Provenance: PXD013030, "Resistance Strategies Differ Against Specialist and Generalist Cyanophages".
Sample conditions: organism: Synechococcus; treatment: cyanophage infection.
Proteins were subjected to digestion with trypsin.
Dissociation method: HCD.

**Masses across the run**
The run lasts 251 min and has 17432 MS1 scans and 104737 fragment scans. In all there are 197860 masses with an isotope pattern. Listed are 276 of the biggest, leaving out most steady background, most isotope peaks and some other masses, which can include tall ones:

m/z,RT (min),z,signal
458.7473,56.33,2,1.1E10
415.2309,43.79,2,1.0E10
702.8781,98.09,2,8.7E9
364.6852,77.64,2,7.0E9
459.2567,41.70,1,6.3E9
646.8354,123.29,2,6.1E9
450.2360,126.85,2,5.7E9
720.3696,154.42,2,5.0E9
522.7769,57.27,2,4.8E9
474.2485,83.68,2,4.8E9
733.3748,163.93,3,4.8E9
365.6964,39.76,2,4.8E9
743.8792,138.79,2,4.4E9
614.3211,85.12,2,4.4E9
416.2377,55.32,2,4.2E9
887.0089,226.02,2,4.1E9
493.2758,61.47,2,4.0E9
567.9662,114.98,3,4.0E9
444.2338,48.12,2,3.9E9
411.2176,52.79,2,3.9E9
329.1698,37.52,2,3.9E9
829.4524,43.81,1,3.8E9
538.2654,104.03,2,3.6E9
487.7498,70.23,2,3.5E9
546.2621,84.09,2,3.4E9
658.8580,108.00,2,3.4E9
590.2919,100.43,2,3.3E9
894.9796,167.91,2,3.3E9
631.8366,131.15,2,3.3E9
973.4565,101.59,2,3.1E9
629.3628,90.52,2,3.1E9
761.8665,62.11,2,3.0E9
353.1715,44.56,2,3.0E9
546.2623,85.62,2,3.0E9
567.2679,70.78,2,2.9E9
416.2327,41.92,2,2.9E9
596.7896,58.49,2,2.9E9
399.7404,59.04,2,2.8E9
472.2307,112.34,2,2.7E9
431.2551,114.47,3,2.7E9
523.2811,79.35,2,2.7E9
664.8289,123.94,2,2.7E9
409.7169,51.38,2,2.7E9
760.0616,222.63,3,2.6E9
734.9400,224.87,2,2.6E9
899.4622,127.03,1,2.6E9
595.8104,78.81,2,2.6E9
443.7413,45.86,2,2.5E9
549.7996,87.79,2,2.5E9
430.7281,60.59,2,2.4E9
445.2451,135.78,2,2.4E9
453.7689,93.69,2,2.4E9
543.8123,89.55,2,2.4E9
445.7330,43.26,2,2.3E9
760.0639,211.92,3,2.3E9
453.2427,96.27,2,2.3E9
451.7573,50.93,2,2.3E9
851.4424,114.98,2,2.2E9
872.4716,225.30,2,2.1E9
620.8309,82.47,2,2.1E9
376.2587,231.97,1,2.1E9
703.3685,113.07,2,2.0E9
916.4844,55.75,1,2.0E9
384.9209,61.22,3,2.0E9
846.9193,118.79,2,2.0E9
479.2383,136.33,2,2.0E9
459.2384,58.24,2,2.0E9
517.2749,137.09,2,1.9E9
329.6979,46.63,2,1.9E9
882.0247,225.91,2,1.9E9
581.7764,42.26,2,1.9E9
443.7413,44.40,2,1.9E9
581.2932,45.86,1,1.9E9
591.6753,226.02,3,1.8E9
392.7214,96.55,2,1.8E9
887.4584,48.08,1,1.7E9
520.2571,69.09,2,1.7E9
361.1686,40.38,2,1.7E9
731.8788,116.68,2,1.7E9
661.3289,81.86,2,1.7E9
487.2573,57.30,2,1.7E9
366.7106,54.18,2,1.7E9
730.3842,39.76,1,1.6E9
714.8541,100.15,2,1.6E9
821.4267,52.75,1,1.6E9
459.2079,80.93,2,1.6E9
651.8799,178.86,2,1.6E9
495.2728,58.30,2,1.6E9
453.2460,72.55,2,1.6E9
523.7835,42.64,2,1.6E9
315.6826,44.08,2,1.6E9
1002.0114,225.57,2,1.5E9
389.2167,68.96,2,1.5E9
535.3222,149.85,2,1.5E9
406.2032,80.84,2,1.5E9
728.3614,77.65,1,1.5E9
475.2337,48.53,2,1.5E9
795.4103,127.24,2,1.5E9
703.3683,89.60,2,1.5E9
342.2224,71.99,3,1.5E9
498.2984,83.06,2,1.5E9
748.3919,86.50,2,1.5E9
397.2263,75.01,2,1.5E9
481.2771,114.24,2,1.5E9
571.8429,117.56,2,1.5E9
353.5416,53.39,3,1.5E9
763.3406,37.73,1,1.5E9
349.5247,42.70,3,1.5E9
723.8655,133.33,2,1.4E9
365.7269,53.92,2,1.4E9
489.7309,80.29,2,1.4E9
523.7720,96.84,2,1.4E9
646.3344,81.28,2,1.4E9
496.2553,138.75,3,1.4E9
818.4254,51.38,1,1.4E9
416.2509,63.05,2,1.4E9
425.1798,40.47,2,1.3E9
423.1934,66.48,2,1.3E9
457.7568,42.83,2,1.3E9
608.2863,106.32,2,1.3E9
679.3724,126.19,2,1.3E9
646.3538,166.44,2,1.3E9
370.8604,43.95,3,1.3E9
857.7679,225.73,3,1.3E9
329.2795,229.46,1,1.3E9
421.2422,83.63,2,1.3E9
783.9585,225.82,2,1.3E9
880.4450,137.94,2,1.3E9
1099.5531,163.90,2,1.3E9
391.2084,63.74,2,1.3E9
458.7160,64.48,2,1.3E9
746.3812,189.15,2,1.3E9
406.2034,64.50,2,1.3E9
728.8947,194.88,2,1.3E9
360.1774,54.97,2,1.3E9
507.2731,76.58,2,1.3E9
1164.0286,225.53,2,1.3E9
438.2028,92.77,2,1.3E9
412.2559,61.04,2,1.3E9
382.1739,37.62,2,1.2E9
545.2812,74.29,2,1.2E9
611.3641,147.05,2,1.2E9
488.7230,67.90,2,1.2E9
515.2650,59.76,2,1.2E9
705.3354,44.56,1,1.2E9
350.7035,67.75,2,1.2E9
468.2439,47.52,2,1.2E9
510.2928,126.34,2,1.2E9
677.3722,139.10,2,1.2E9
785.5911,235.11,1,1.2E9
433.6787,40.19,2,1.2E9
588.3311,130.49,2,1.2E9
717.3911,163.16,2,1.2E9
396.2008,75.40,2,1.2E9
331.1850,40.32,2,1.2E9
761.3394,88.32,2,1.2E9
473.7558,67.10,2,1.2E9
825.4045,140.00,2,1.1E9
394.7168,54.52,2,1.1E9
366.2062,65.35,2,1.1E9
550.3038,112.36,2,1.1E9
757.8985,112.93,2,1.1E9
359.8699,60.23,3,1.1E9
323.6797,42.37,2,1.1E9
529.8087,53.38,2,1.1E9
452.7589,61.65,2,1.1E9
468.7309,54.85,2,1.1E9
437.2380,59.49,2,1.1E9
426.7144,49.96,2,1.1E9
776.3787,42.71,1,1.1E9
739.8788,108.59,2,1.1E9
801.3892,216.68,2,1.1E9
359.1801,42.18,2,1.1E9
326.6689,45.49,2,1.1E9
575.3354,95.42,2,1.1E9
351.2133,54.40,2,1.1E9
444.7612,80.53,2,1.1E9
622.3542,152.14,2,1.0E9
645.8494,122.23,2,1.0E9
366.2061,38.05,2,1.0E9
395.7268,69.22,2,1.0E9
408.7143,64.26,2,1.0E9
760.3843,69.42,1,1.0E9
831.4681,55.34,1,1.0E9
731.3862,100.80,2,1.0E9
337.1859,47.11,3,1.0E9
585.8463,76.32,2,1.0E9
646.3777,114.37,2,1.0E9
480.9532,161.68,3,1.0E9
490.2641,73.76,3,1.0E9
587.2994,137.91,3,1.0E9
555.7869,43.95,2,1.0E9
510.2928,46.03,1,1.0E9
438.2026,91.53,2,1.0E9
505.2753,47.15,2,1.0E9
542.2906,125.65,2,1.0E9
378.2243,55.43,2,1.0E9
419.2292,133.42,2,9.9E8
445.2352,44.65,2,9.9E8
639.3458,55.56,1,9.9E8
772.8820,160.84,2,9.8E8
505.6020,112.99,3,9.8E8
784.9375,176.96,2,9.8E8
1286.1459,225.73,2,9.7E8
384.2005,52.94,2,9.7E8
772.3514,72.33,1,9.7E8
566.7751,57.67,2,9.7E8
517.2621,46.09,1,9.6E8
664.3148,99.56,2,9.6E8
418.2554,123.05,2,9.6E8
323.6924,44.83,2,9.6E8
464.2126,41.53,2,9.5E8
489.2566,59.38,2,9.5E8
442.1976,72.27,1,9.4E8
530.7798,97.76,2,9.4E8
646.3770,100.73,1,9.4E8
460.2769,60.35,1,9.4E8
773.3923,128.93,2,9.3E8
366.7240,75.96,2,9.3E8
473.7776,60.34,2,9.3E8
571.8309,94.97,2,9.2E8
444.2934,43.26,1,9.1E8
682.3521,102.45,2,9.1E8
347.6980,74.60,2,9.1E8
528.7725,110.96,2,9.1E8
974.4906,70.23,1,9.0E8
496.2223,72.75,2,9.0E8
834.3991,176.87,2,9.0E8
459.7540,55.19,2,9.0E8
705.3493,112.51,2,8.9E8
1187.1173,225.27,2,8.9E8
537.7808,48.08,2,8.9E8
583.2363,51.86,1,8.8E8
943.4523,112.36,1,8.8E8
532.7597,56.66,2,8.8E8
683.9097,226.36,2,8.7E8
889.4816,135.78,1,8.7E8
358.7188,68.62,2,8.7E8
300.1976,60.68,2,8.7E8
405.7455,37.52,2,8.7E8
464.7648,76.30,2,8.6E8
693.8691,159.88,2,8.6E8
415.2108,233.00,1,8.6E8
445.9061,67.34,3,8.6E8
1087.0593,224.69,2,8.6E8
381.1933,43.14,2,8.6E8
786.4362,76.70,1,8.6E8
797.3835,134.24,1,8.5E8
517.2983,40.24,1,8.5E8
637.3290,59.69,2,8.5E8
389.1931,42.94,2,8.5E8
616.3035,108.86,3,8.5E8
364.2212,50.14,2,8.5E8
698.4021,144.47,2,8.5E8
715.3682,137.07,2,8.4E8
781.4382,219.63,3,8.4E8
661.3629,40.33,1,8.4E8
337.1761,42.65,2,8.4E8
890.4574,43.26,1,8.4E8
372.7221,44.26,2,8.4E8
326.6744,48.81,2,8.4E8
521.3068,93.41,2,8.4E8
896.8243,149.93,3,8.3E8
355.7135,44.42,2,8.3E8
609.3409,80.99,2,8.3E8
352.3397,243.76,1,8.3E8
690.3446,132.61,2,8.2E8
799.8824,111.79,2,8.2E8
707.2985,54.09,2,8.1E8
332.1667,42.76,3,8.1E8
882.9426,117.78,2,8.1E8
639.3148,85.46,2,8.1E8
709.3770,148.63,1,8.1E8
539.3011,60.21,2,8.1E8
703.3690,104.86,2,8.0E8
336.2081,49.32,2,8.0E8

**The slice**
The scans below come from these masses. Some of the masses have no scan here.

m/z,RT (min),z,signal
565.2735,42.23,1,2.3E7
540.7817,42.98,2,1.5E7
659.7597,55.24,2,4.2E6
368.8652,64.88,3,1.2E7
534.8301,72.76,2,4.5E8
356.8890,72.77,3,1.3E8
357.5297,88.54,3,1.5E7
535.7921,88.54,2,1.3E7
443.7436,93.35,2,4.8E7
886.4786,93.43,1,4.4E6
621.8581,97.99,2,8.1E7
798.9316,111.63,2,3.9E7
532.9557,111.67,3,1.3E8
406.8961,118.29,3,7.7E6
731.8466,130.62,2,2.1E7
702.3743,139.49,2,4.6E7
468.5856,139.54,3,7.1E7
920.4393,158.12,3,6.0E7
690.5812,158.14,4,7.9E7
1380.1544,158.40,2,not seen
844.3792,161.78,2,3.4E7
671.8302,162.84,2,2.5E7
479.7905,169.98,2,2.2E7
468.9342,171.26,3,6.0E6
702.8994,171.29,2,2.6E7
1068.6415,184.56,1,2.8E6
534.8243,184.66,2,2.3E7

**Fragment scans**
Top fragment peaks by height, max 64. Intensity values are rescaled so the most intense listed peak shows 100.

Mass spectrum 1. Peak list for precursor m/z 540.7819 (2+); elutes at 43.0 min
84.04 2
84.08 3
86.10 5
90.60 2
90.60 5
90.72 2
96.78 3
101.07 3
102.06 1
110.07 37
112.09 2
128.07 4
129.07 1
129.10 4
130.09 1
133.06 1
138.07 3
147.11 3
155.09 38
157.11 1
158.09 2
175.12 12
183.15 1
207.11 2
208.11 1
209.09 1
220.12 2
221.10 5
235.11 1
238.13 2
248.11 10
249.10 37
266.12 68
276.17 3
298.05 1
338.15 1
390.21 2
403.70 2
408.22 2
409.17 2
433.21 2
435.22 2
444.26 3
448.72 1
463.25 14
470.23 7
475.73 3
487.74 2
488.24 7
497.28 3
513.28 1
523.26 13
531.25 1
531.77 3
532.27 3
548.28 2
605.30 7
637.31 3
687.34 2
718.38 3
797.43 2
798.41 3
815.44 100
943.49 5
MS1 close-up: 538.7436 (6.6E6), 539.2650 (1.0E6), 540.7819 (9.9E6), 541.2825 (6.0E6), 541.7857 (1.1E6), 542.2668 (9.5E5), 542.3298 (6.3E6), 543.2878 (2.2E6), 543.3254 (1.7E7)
Annotation:
immonium Q-NH3	84.04
immonium L/I	86.10
immonium Q	101.07
immonium H	110.07
immonium R-NH3	112.09
y(1)-H2O	157.11
y(1)-NH3	158.09
y(1)	175.12
a(2)	238.13
b(2)-H2O	248.11
b(2)-NH3	249.10
b(2)	266.12
y(3)	390.21
y(8)++	408.22
y(9)-H2O++	463.25
y(5)-NH3	531.25
precursor-NH3++	532.27
y(5)	548.28
y(6)	605.30
y(7)	718.38
y(8)-H2O	797.43
y(8)-NH3	798.41
y(8)	815.44
y(9)	943.49
Call: HQPLGGTSQR (prob. 99%)

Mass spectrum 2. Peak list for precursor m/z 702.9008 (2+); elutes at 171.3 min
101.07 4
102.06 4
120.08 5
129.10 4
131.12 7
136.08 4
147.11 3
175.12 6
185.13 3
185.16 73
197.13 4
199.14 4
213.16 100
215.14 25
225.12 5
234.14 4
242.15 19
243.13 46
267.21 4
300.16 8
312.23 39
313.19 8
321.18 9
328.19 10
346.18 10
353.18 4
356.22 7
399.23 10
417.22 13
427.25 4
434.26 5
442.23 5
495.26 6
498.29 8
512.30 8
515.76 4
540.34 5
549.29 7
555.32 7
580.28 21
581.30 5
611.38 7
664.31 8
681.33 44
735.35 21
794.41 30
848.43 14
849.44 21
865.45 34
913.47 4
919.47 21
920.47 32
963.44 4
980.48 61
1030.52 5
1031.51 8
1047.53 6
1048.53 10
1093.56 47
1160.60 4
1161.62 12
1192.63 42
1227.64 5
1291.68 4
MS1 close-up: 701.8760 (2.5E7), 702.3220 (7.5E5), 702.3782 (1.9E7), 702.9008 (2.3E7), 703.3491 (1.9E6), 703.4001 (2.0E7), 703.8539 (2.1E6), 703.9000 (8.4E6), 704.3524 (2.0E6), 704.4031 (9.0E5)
Annotation:
immonium Y	136.08
y(1)	175.12
int(AL)	185.13
a(2)	185.16
int(LT-H2O)	197.13
int(VV)	199.14
b(2)	213.16
int(LT)	215.14
int(LDA)	300.16
b(3)	312.23
int(VLD)	328.19
y(3)	346.18
int(VLDA)	399.23
y(4)	417.22
int(VVLD)	427.25
b(5)	540.34
y(5)	580.28
y(5) isotope	581.30
b(6)	611.38
y(6)	681.33
y(7)	794.41
y(8)	865.45
y(9)	980.48
y(10)	1093.56
y(11)	1192.63
Call: IVVLDALTYAGNR (prob. 90%)

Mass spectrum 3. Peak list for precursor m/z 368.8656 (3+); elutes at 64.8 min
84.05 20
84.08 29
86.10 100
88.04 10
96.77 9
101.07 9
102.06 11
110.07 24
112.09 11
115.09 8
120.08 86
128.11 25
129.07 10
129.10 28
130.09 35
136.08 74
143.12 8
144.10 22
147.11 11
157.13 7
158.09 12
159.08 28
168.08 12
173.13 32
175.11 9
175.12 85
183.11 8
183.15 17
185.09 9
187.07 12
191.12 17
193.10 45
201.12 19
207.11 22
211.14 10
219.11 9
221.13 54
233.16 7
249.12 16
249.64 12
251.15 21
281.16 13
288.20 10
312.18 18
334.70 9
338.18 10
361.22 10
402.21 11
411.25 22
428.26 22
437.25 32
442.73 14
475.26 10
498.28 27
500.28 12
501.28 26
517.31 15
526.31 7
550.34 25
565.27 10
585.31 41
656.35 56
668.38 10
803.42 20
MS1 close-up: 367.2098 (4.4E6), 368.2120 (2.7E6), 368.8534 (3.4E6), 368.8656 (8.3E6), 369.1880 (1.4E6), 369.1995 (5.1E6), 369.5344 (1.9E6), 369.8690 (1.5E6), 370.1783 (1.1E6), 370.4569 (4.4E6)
Annotation:
immonium H	110.07
immonium R-NH3	112.09
immonium F	120.08
y(1)-NH3	158.09
a(2)	173.13
y(1)	175.12
b(2)-H2O	183.11
b(2)	201.12
y(4)++	249.64
y(2)	312.18
y(7)++	402.21
y(3)	411.25
y(4)	498.28
y(5)	585.31
y(6)	656.35
y(7)	803.42
Call: VTTFASSVHR (prob. 99%)

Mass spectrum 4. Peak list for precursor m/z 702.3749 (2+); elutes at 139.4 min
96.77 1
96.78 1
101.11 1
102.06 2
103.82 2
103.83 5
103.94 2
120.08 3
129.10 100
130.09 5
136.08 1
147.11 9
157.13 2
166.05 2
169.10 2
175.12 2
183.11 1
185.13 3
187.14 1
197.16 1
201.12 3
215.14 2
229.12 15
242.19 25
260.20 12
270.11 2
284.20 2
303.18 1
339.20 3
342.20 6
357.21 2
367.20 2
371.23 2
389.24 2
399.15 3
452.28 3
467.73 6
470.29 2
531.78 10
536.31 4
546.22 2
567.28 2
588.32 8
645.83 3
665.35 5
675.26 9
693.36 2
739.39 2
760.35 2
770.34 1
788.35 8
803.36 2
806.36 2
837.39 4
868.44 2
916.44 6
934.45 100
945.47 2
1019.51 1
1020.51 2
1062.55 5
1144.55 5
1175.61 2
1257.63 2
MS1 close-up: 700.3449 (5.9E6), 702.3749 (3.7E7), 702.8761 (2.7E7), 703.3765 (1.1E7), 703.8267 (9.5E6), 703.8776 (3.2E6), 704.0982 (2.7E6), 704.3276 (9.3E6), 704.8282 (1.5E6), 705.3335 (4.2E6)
Annotation:
immonium K	101.11
immonium E	102.06
immonium F	120.08
y(1)-H2O	129.10
y(1)-NH3	130.09
y(1)	147.11
a(2)	201.12
b(2)	229.12
y(2)-H2O	242.19
y(2)	260.20
int(PGD)	270.11
b(3)	342.20
int(DLK)	357.21
y(3)-H2O	371.23
y(3)	389.24
int(PGDE)	399.15
b(4)-H2O	452.28
y(8)++	467.73
b(4)	470.29
y(9)++	531.78
y(4)	536.31
int(PGDEF)	546.22
y(10)++	588.32
y(11)++	645.83
y(5)	665.35
int(PGDEFE)	675.26
precursor-H2O++	693.36
b(7)	739.39
y(7)	837.39
b(8)	868.44
y(8)-H2O	916.44
y(8)	934.45
y(9)	1062.55
b(10)	1144.55
b(11)	1257.63
Call: LDLKPGDEFEIK (prob. 99%)

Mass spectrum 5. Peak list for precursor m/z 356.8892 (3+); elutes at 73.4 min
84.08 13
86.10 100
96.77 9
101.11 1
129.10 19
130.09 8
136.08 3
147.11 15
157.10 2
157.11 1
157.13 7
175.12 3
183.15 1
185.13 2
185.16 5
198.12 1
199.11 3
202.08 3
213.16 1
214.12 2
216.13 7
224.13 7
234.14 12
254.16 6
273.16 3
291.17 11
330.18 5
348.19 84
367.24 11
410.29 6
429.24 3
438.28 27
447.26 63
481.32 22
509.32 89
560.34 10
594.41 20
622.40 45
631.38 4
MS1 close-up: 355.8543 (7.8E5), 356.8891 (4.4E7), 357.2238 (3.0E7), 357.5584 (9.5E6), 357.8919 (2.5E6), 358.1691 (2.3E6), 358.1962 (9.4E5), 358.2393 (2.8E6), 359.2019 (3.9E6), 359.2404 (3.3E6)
Annotation:
immonium K-NH3	84.08
immonium L/I	86.10
immonium K	101.11
y(1)-H2O	129.10
y(1)-NH3	130.09
y(1)	147.11
int(VG)	157.10
int(LA-CO)	157.13
b(3)-H2O++	175.12
int(LA)	185.13
int(IV-CO)	185.16
int(GGS)	202.08
int(IV)	213.16
int(VGG)	214.12
y(2)-H2O	216.13
y(5)++	224.13
y(2)	234.14
b(2)	254.16
y(3)-H2O	273.16
y(3)	291.17
y(4)-H2O	330.18
y(4)	348.19
b(3)	367.24
a(4)	410.29
y(5)-H2O	429.24
b(4)	438.28
y(5)	447.26
a(5)	481.32
b(5)	509.32
y(6)	560.34
a(6)	594.41
b(6)	622.40
y(7)	631.38
Call: RPLAAIVGGSK (prob. 99%)

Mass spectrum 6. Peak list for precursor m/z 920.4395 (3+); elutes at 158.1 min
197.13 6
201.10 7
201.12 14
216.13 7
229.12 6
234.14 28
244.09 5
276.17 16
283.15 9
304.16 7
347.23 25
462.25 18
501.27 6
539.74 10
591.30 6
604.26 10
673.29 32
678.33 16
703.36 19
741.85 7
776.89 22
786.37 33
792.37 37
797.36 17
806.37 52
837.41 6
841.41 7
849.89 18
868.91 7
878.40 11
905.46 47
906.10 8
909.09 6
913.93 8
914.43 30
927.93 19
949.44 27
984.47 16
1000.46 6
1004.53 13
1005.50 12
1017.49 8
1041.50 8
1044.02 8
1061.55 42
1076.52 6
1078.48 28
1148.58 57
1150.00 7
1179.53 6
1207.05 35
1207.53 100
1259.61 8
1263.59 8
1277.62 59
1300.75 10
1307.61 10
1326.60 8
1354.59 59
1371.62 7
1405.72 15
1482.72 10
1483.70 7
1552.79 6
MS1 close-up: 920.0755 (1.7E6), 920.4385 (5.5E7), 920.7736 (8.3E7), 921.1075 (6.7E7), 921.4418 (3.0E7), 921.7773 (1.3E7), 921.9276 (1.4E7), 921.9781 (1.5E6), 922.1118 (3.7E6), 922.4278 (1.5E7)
Annotation: none made
Call: unknown

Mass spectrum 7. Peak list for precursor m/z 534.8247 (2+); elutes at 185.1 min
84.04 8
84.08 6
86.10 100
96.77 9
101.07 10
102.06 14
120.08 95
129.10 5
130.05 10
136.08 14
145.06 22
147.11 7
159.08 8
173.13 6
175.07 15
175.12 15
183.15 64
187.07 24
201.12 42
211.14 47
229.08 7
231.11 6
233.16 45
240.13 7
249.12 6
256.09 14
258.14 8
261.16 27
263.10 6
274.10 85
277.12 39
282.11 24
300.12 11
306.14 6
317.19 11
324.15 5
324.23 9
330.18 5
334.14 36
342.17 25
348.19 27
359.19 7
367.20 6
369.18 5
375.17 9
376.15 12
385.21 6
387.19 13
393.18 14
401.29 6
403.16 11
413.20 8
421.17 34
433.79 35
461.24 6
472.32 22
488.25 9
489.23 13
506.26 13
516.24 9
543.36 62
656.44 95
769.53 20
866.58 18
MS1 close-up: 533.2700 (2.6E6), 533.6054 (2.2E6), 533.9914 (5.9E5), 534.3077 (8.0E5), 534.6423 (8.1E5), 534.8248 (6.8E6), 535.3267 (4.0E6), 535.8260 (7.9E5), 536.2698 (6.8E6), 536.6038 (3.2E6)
Annotation:
immonium L/I	86.10
a(2)	175.07
y(1)	175.12
b(3)-H2O	282.11
b(3)	300.12
int(PII)	324.23
a(4)	385.21
y(3)	401.29
b(4)	413.20
y(8)++	433.79
y(4)	472.32
y(5)	543.36
y(6)	656.44
y(7)	769.53
y(8)	866.58
Call: DSPIIAALIR (prob. 99%)

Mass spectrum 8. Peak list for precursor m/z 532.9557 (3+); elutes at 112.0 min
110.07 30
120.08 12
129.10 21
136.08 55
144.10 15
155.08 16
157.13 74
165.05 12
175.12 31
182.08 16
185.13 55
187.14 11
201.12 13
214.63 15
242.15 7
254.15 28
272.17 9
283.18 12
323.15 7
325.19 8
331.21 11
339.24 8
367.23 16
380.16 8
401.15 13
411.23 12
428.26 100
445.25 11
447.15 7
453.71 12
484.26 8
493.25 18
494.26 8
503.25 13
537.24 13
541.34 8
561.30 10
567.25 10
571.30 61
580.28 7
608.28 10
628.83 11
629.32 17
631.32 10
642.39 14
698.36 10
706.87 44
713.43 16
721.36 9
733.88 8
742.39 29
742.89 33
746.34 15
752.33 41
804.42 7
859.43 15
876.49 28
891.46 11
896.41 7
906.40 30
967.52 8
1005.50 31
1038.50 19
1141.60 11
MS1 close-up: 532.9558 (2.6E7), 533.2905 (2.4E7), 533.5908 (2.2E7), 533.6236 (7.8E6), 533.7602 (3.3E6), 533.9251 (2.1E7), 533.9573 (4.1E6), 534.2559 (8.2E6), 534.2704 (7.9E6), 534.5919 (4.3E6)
Annotation:
immonium H	110.07
immonium Y	136.08
int(PG)	155.08
a(2)	157.13
y(1)	175.12
b(2)	185.13
y(4)++	214.63
b(3)	242.15
int(PGV)	254.15
y(3)	331.21
int(IPGV)	367.23
y(4)-NH3	411.23
y(4)	428.26
y(9)-H2O++	494.26
y(5)	541.34
y(11)++	628.83
y(6)	642.39
y(13)++	706.87
y(7)	713.43
b(7)	721.36
y(14)-NH3++	733.88
y(14)++	742.39
y(14)++ isotope	742.89
y(8)	876.49
b(10)-H2O	1038.50
Call: IAGVNHEYATIPGVR (prob. 99%)

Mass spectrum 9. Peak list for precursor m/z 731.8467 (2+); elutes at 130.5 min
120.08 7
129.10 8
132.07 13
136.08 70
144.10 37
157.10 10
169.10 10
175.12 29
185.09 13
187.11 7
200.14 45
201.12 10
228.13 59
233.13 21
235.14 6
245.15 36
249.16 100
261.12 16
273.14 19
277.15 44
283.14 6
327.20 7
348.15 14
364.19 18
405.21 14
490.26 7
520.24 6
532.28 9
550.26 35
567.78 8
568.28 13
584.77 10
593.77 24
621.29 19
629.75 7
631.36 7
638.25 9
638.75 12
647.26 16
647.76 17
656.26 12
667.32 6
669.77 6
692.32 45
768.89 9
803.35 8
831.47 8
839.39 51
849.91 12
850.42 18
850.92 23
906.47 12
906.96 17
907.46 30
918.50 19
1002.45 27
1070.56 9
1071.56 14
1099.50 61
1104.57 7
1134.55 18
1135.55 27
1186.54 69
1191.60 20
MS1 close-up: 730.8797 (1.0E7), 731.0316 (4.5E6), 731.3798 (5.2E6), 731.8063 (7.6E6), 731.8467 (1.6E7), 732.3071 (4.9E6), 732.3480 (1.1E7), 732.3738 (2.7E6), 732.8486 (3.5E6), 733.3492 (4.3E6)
Annotation:
immonium F	120.08
immonium Y	136.08
int(SP-CO)	157.10
y(1)	175.12
int(SP)	185.09
int(IS)	201.12
int(PY-CO)	233.13
a(2)	249.16
int(PY)	261.12
b(2)	277.15
int(SPY)	348.15
b(3)	364.19
y(3)	405.21
y(4)	520.24
y(9)++	550.26
y(10)-H2O++	584.77
y(10)++	593.77
y(5)	621.29
y(6)	692.32
y(7)	839.39
y(8)	1002.45
y(9)	1099.50
y(10)	1186.54
Call: YISPYFATDTER (prob. 99%)

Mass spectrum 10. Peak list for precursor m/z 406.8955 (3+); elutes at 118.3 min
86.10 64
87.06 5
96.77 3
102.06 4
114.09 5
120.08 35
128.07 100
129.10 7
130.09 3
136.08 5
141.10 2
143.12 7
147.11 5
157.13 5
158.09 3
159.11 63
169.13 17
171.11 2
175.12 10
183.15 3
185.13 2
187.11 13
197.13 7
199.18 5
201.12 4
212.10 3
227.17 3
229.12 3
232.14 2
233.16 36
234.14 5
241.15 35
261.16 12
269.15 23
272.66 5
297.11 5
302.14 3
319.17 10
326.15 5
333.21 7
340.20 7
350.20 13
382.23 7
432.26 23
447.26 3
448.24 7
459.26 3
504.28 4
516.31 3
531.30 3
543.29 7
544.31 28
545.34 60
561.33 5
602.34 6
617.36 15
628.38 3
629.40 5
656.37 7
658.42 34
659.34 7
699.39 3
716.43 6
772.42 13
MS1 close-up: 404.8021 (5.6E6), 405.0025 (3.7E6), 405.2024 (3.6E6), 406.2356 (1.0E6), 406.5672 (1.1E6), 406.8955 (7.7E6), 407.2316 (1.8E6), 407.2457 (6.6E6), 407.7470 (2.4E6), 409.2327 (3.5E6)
Annotation:
immonium L/I	86.10
immonium N	87.06
immonium F	120.08
y(1)-H2O	129.10
y(1)-NH3	130.09
y(1)	147.11
a(2)	159.11
b(2)	187.11
y(4)++	272.66
y(2)	333.21
b(4)	447.26
y(4)	544.31
y(5)	659.34
b(7)	772.42
Call: SVFIIDPNK[Carboxymethyl]K (prob. 75%)

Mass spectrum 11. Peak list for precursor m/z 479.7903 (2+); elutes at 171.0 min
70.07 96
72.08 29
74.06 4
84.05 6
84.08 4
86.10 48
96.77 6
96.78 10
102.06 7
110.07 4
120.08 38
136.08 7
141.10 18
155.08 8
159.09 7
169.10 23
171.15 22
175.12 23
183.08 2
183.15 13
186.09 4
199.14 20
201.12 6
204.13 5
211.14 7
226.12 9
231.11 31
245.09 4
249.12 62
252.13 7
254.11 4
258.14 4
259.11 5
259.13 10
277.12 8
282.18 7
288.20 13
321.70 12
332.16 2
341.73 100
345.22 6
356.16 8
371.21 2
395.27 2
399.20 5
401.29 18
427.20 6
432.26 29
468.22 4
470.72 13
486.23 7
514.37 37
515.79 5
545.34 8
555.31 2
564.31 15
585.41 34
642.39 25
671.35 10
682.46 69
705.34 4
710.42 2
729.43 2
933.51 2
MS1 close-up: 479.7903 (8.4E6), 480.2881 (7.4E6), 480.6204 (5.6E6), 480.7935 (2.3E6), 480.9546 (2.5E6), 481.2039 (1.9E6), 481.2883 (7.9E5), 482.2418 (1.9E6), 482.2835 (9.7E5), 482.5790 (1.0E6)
Annotation:
immonium P	70.07
immonium E-H2O	84.05
immonium L/I	86.10
a(1)	102.06
immonium F	120.08
int(PA-CO)	141.10
int(PA)	169.10
y(1)	175.12
a(2)	249.12
b(2)-H2O	259.11
b(2)	277.12
int(PAL)	282.18
y(2)	288.20
y(6)++	341.73
b(3)-H2O	356.16
int(PALI)	395.27
y(3)	401.29
b(4)-H2O	427.20
y(4)	514.37
y(5)	585.41
y(6)	682.46
Call: EFPALILR (prob. 50%); alternatively EFPALLLR (prob. 50%)
The I/L forms fit the peaks equally well.

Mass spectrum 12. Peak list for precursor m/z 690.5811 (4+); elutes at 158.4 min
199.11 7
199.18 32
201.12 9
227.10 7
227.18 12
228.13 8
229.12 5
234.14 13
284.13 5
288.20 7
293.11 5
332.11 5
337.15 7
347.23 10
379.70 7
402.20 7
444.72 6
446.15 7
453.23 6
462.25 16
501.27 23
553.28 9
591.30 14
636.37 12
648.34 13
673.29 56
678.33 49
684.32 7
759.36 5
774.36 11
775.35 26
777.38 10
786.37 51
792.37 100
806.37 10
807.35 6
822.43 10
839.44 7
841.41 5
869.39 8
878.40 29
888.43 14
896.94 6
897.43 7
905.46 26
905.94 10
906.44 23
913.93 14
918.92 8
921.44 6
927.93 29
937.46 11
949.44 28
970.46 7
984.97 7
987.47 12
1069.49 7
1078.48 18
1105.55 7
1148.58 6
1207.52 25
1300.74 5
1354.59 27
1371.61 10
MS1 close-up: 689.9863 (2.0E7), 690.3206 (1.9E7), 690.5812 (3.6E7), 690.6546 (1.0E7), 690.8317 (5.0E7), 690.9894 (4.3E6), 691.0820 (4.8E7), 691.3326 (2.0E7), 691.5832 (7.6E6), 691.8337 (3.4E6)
Annotation: none made
Call: no confident match

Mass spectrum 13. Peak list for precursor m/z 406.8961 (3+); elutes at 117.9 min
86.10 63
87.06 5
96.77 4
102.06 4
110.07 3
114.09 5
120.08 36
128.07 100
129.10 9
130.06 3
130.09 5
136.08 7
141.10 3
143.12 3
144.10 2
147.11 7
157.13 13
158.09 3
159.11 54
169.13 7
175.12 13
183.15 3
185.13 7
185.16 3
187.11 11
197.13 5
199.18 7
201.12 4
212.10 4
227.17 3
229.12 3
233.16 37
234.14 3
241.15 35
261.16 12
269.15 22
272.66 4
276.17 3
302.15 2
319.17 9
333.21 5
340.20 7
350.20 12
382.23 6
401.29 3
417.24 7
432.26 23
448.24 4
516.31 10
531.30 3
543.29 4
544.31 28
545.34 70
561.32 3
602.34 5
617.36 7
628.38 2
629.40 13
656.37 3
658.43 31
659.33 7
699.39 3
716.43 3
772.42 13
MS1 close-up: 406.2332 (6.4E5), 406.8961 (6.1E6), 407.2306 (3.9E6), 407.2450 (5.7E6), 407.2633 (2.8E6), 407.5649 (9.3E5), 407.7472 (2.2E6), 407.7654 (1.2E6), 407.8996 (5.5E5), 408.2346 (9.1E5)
Annotation:
immonium L/I	86.10
immonium N	87.06
immonium F	120.08
y(1)-H2O	129.10
y(1)-NH3	130.09
y(1)	147.11
a(2)	159.11
b(2)	187.11
y(4)++	272.66
y(2)	333.21
y(4)	544.31
y(5)	659.33
b(7)	772.42
Call: SVFIIDPNK[Carboxymethyl]K (prob. 75%)

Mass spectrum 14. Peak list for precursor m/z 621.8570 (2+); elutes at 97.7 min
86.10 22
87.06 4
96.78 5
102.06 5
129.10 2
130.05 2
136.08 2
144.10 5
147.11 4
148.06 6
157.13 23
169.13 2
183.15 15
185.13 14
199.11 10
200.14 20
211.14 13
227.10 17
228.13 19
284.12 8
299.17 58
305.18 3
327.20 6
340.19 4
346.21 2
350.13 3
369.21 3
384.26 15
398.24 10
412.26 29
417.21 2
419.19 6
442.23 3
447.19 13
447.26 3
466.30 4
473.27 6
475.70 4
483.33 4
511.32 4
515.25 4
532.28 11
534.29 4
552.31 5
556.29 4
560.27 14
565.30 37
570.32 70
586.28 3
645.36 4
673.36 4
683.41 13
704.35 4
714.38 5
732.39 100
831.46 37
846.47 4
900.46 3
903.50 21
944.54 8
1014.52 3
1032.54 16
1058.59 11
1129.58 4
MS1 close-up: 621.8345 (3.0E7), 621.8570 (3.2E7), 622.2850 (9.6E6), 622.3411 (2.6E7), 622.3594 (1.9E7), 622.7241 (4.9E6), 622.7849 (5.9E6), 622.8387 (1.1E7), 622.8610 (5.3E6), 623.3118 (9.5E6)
Annotation:
immonium L/I	86.10
immonium N	87.06
y(1)-H2O	129.10
y(1)	147.11
a(2)	157.13
b(2)	185.13
int(PT)	199.11
y(2)-H2O	200.14
int(IN)	228.13
b(3)	299.17
int(NIV)	327.20
y(4)	346.21
a(4)	384.26
b(4)	412.26
y(5)	447.26
a(5)	483.33
b(5)	511.32
int(PTSTGA)	515.25
y(6)	534.29
y(8)-H2O	714.38
y(8)	732.39
y(9)	831.46
y(10)	944.54
y(11)	1058.59
Call: AINIVPTSTGAAK (prob. 99%)

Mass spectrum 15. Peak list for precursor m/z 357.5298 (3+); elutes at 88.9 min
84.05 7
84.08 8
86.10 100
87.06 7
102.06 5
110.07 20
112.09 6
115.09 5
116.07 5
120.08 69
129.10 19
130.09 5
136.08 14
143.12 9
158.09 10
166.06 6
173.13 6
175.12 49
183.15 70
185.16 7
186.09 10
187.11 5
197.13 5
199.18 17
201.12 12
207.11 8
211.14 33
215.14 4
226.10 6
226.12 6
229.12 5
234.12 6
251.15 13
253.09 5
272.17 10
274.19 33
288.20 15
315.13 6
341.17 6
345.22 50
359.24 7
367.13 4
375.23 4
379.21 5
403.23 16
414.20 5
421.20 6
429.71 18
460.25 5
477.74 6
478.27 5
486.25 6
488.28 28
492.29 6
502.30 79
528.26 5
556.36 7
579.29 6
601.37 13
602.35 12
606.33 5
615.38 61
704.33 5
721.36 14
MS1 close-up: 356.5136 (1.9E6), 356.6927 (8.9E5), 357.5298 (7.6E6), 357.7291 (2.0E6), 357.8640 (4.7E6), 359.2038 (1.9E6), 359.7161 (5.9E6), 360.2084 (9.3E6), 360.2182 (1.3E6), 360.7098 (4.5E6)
Annotation:
immonium L/I	86.10
immonium N	87.06
immonium H	110.07
immonium R-NH3	112.09
immonium F	120.08
y(1)-NH3	158.09
y(1)	175.12
b(2)	251.15
y(2)	288.20
y(3)	345.22
y(4)	492.29
b(5)	579.29
y(6)-NH3	704.33
y(6)	721.36
Call: HLVNDFGLR (prob. 99%)

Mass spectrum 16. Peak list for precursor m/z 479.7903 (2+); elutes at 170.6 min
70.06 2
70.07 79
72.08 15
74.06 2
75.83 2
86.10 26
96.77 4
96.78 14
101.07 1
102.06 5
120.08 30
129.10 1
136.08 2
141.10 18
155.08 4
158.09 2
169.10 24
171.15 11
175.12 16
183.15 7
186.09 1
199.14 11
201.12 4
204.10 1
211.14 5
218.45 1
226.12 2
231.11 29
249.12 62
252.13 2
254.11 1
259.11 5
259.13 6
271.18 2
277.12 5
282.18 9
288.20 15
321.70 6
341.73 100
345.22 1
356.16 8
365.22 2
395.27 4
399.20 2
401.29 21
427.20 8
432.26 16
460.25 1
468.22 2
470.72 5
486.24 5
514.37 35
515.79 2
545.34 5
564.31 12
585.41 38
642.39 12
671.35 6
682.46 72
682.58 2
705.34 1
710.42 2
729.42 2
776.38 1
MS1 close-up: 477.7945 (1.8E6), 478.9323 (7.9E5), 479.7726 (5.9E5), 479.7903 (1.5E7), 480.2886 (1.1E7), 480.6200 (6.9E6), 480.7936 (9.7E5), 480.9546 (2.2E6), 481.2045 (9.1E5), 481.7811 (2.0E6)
Annotation:
immonium P	70.07
immonium L/I	86.10
a(1)	102.06
immonium F	120.08
int(PA-CO)	141.10
y(1)-NH3	158.09
int(PA)	169.10
y(1)	175.12
a(2)	249.12
b(2)-H2O	259.11
y(2)-NH3	271.18
b(2)	277.12
int(PAL)	282.18
y(2)	288.20
y(6)++	341.73
b(3)-H2O	356.16
int(PALI)	395.27
y(3)	401.29
b(4)-H2O	427.20
y(4)	514.37
y(5)	585.41
y(6)	682.46
Call: EFPALILR (prob. 50%); alternatively EFPALLLR (prob. 50%)
The I/L forms fit the peaks equally well.

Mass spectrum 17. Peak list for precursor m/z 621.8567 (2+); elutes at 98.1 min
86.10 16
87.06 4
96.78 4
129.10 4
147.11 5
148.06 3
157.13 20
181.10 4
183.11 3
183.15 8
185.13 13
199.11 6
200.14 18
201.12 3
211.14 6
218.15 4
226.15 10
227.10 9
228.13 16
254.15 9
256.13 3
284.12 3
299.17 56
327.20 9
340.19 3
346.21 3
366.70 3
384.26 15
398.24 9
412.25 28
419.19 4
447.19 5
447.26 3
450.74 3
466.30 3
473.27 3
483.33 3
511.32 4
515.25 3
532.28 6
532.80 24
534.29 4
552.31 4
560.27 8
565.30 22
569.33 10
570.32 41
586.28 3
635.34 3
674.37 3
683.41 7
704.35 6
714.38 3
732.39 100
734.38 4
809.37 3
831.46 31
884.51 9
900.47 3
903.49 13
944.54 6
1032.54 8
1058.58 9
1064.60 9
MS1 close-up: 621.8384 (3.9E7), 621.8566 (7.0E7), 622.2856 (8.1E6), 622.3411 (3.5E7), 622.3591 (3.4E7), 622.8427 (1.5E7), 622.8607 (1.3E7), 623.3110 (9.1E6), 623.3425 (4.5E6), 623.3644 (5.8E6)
The same precursor as scan 14 and at about the same time. The peaks in common include that scan's y(1), y(4), y(5), y(6), y(8), y(9), y(10) and y(11).
Annotation:
immonium L/I	86.10
immonium N	87.06
y(1)-H2O	129.10
y(1)	147.11
a(2)	157.13
int(PT-H2O)	181.10
b(2)	185.13
int(PT)	199.11
y(2)-H2O	200.14
y(2)-NH3	201.12
y(2)	218.15
int(IN)	228.13
b(3)	299.17
int(NIV)	327.20
y(4)	346.21
y(8)++	366.70
a(4)	384.26
b(4)	412.25
y(5)	447.26
a(5)	483.33
b(5)	511.32
int(PTSTGA)	515.25
y(6)	534.29
y(7)	635.34
y(8)-H2O	714.38
y(8)	732.39
y(9)	831.46
y(10)	944.54
y(11)	1058.58
Call: AINIVPTSTGAAK (prob. 99%)

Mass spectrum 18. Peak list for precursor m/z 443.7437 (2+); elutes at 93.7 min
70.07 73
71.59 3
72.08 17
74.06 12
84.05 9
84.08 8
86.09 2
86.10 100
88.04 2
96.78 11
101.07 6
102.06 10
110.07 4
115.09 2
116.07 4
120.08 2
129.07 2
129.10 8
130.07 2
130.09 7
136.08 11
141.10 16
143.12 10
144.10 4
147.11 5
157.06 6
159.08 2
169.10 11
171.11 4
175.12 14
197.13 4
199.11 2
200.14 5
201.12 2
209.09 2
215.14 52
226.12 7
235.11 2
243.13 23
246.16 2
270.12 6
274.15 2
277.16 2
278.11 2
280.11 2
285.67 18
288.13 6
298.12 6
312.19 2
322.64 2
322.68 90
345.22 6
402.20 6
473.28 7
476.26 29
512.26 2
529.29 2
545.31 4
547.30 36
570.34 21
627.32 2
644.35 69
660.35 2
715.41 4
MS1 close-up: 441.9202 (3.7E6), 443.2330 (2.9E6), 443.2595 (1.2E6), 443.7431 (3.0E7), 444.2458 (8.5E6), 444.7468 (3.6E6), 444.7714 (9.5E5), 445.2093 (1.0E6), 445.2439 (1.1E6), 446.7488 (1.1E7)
Annotation:
immonium P	70.07
immonium E-H2O	84.05
immonium L/I	86.10
int(AG-CO)	101.07
immonium E	102.06
y(1)	116.07
immonium F	120.08
int(AG)	129.07
int(PA-CO)	141.10
int(PA)	169.10
a(2)	215.14
int(PAG)	226.12
b(2)	243.13
y(5)++	274.15
a(3)	312.19
y(6)++	322.68
y(4)	476.26
int(PAGFR)	529.29
y(5)	547.30
y(6)-NH3	627.32
y(6)	644.35
Call: IEPAGFRP (prob. 95%)

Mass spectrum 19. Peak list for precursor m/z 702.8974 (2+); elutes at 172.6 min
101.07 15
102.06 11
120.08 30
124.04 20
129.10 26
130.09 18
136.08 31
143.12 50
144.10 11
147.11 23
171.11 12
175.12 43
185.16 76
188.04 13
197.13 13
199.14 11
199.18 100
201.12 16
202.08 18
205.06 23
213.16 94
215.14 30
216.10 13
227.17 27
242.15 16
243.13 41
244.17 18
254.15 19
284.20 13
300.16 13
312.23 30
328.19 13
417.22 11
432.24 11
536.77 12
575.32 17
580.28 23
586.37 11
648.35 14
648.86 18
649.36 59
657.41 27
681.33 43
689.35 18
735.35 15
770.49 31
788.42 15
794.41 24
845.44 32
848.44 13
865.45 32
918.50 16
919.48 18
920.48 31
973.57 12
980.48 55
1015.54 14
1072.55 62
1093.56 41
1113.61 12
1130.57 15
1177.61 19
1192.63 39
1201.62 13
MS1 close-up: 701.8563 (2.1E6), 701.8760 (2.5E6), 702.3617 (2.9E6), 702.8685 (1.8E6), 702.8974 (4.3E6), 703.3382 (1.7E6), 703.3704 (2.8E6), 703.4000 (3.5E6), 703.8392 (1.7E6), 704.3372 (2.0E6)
The same precursor as scan 2. Recurring here: scan 2's y(4), y(5), y(6), y(7), y(8), y(9), y(10) and y(11).
Annotation:
immonium Y	136.08
y(1)	175.12
a(2)	185.16
b(2)	213.16
int(LDA)	300.16
b(3)	312.23
int(VLD)	328.19
y(4)	417.22
y(5)	580.28
y(6)	681.33
y(7)	794.41
y(8)	865.45
y(9)	980.48
y(10)	1093.56
y(11)	1192.63
Call: IVVLDALTYAGNR (prob. 99%)

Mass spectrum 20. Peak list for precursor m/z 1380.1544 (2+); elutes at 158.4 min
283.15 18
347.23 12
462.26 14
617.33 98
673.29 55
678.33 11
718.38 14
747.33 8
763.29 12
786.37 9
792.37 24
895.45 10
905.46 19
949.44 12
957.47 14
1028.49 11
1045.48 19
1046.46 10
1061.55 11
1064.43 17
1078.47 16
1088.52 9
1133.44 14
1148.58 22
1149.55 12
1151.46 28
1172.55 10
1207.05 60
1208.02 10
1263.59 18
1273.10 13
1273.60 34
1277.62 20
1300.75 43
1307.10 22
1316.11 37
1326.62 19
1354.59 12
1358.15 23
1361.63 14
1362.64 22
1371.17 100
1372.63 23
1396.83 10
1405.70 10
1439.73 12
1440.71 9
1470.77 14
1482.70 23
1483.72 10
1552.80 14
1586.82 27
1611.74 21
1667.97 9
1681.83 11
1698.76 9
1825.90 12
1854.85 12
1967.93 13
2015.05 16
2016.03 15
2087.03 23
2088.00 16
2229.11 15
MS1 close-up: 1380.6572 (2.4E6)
Annotation: none made
Call: unassigned

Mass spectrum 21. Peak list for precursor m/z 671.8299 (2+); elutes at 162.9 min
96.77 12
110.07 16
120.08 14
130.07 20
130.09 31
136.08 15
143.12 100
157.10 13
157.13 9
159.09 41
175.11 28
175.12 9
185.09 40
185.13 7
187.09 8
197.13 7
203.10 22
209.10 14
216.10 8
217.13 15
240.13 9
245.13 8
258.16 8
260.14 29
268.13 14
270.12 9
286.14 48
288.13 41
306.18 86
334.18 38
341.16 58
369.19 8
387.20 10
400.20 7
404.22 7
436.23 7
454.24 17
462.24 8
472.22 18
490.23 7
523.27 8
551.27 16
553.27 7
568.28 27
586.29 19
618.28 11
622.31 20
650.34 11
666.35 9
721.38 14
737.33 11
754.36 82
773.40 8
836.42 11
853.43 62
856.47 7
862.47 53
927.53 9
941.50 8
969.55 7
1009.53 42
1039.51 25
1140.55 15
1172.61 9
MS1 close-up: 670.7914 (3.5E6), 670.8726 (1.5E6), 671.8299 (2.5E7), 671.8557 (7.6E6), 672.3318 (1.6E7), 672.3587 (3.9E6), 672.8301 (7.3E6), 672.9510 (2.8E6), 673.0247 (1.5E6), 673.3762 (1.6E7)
Annotation:
immonium H	110.07
immonium W	159.09
a(2)	175.11
b(2)-H2O	185.09
b(2)	203.10
int(HA)	209.10
int(TW-CO)	260.14
int(TW-H2O)	270.12
b(3)-H2O	286.14
int(TW)	288.13
y(3)	341.16
int(TWV-H2O)	369.19
int(TWV)	387.20
int(VWN)	400.20
y(4)-H2O	436.23
y(4)	454.24
a(4)	462.24
b(4)-H2O	472.22
b(4)	490.23
int(WNLH)	551.27
y(5)	568.28
y(6)-NH3	737.33
y(6)	754.36
y(7)	853.43
y(8)	1039.51
y(9)	1140.55
Call: TTTWVWNLHAN (prob. 99%)

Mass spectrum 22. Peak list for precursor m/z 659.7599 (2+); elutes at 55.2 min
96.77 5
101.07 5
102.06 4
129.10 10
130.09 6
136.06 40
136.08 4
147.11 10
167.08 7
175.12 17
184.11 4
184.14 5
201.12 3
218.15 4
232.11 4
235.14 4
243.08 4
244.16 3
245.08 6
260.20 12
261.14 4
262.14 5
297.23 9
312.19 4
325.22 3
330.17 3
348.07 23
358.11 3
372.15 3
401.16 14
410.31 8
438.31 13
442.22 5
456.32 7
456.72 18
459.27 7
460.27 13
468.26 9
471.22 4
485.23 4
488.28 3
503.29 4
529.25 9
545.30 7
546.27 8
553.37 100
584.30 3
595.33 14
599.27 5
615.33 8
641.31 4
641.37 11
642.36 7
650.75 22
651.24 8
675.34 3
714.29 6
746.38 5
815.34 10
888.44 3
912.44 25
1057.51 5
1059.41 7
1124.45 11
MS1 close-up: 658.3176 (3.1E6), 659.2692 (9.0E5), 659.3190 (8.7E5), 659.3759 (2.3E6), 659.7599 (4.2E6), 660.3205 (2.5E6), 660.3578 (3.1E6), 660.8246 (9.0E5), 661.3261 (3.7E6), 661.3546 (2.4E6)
Annotation:
a(1)	101.07
immonium E	102.06
y(1)-H2O	129.10
y(1)-NH3	130.09
immonium Y	136.08
y(1)	147.11
a(2)	232.11
b(2)-NH3	243.08
y(2)	262.14
b(3)-NH3	358.11
y(5)	599.27
precursor-H2O++	650.75
precursor-NH3++	651.24
y(6)	714.29
y(7)	815.34
y(9)	1059.41
Call: QMDETDSSYDK (prob. 99%)

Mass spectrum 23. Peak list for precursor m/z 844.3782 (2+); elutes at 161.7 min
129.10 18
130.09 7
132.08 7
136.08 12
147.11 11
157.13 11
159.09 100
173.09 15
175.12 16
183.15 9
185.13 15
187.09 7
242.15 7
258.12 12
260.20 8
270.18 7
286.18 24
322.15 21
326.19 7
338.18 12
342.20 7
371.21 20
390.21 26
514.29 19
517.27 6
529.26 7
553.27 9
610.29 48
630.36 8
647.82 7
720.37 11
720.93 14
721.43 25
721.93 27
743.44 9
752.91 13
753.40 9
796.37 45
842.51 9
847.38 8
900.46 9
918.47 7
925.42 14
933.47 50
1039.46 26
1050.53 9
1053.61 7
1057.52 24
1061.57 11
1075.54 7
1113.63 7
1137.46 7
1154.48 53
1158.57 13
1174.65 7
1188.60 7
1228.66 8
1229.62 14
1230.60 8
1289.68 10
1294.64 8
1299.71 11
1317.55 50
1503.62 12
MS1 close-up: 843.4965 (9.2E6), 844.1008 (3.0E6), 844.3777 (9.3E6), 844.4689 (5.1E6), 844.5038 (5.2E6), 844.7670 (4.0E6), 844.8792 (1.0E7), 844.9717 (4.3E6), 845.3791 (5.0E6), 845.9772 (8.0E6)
Annotation:
immonium Y	136.08
a(2)	157.13
immonium W	159.09
y(1)	175.12
b(2)	185.13
int(AW)	258.12
b(3)	371.21
y(3)	390.21
y(4)	553.27
y(5)	610.29
y(6)	796.37
y(7)	925.42
y(8)	1039.46
y(9)-NH3	1137.46
y(9)	1154.48
y(10)	1317.55
y(11)	1503.62
Call: IAWYDNEWGYSQR (prob. 80%); alternatively LAWYDNEWGYSQR (prob. 15%)
The I/L forms fit the peaks equally well.

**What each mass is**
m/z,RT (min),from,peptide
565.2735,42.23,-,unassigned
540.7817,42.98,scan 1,HQPLGGTSQR
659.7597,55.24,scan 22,QMDETDSSYDK
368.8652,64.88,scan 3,VTTFASSVHR
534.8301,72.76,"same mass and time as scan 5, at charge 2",RPLAAIVGGSK
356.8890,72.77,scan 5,RPLAAIVGGSK
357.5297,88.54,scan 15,HLVNDFGLR
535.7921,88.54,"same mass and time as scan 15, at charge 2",HLVNDFGLR
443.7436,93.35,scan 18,IEPAGFRP
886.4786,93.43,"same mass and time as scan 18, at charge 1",IEPAGFRP
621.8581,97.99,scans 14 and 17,AINIVPTSTGAAK
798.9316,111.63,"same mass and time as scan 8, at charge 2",IAGVNHEYATIPGVR
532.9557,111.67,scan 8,IAGVNHEYATIPGVR
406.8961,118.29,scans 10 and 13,SVFIIDPNK[Carboxymethyl]K (uncertain)
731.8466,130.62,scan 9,YISPYFATDTER
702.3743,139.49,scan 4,LDLKPGDEFEIK
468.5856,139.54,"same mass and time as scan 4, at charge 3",LDLKPGDEFEIK
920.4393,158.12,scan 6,unassigned
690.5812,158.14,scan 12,unassigned
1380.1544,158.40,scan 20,unassigned
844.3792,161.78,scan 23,IAWYDNEWGYSQR (I or L uncertain)
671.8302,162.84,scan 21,TTTWVWNLHAN
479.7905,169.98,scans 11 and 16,EFPALILR (I or L uncertain)
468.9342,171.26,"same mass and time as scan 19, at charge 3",IVVLDALTYAGNR
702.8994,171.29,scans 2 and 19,IVVLDALTYAGNR
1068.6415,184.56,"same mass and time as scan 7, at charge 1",DSPIIAALIR
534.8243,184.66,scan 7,DSPIIAALIR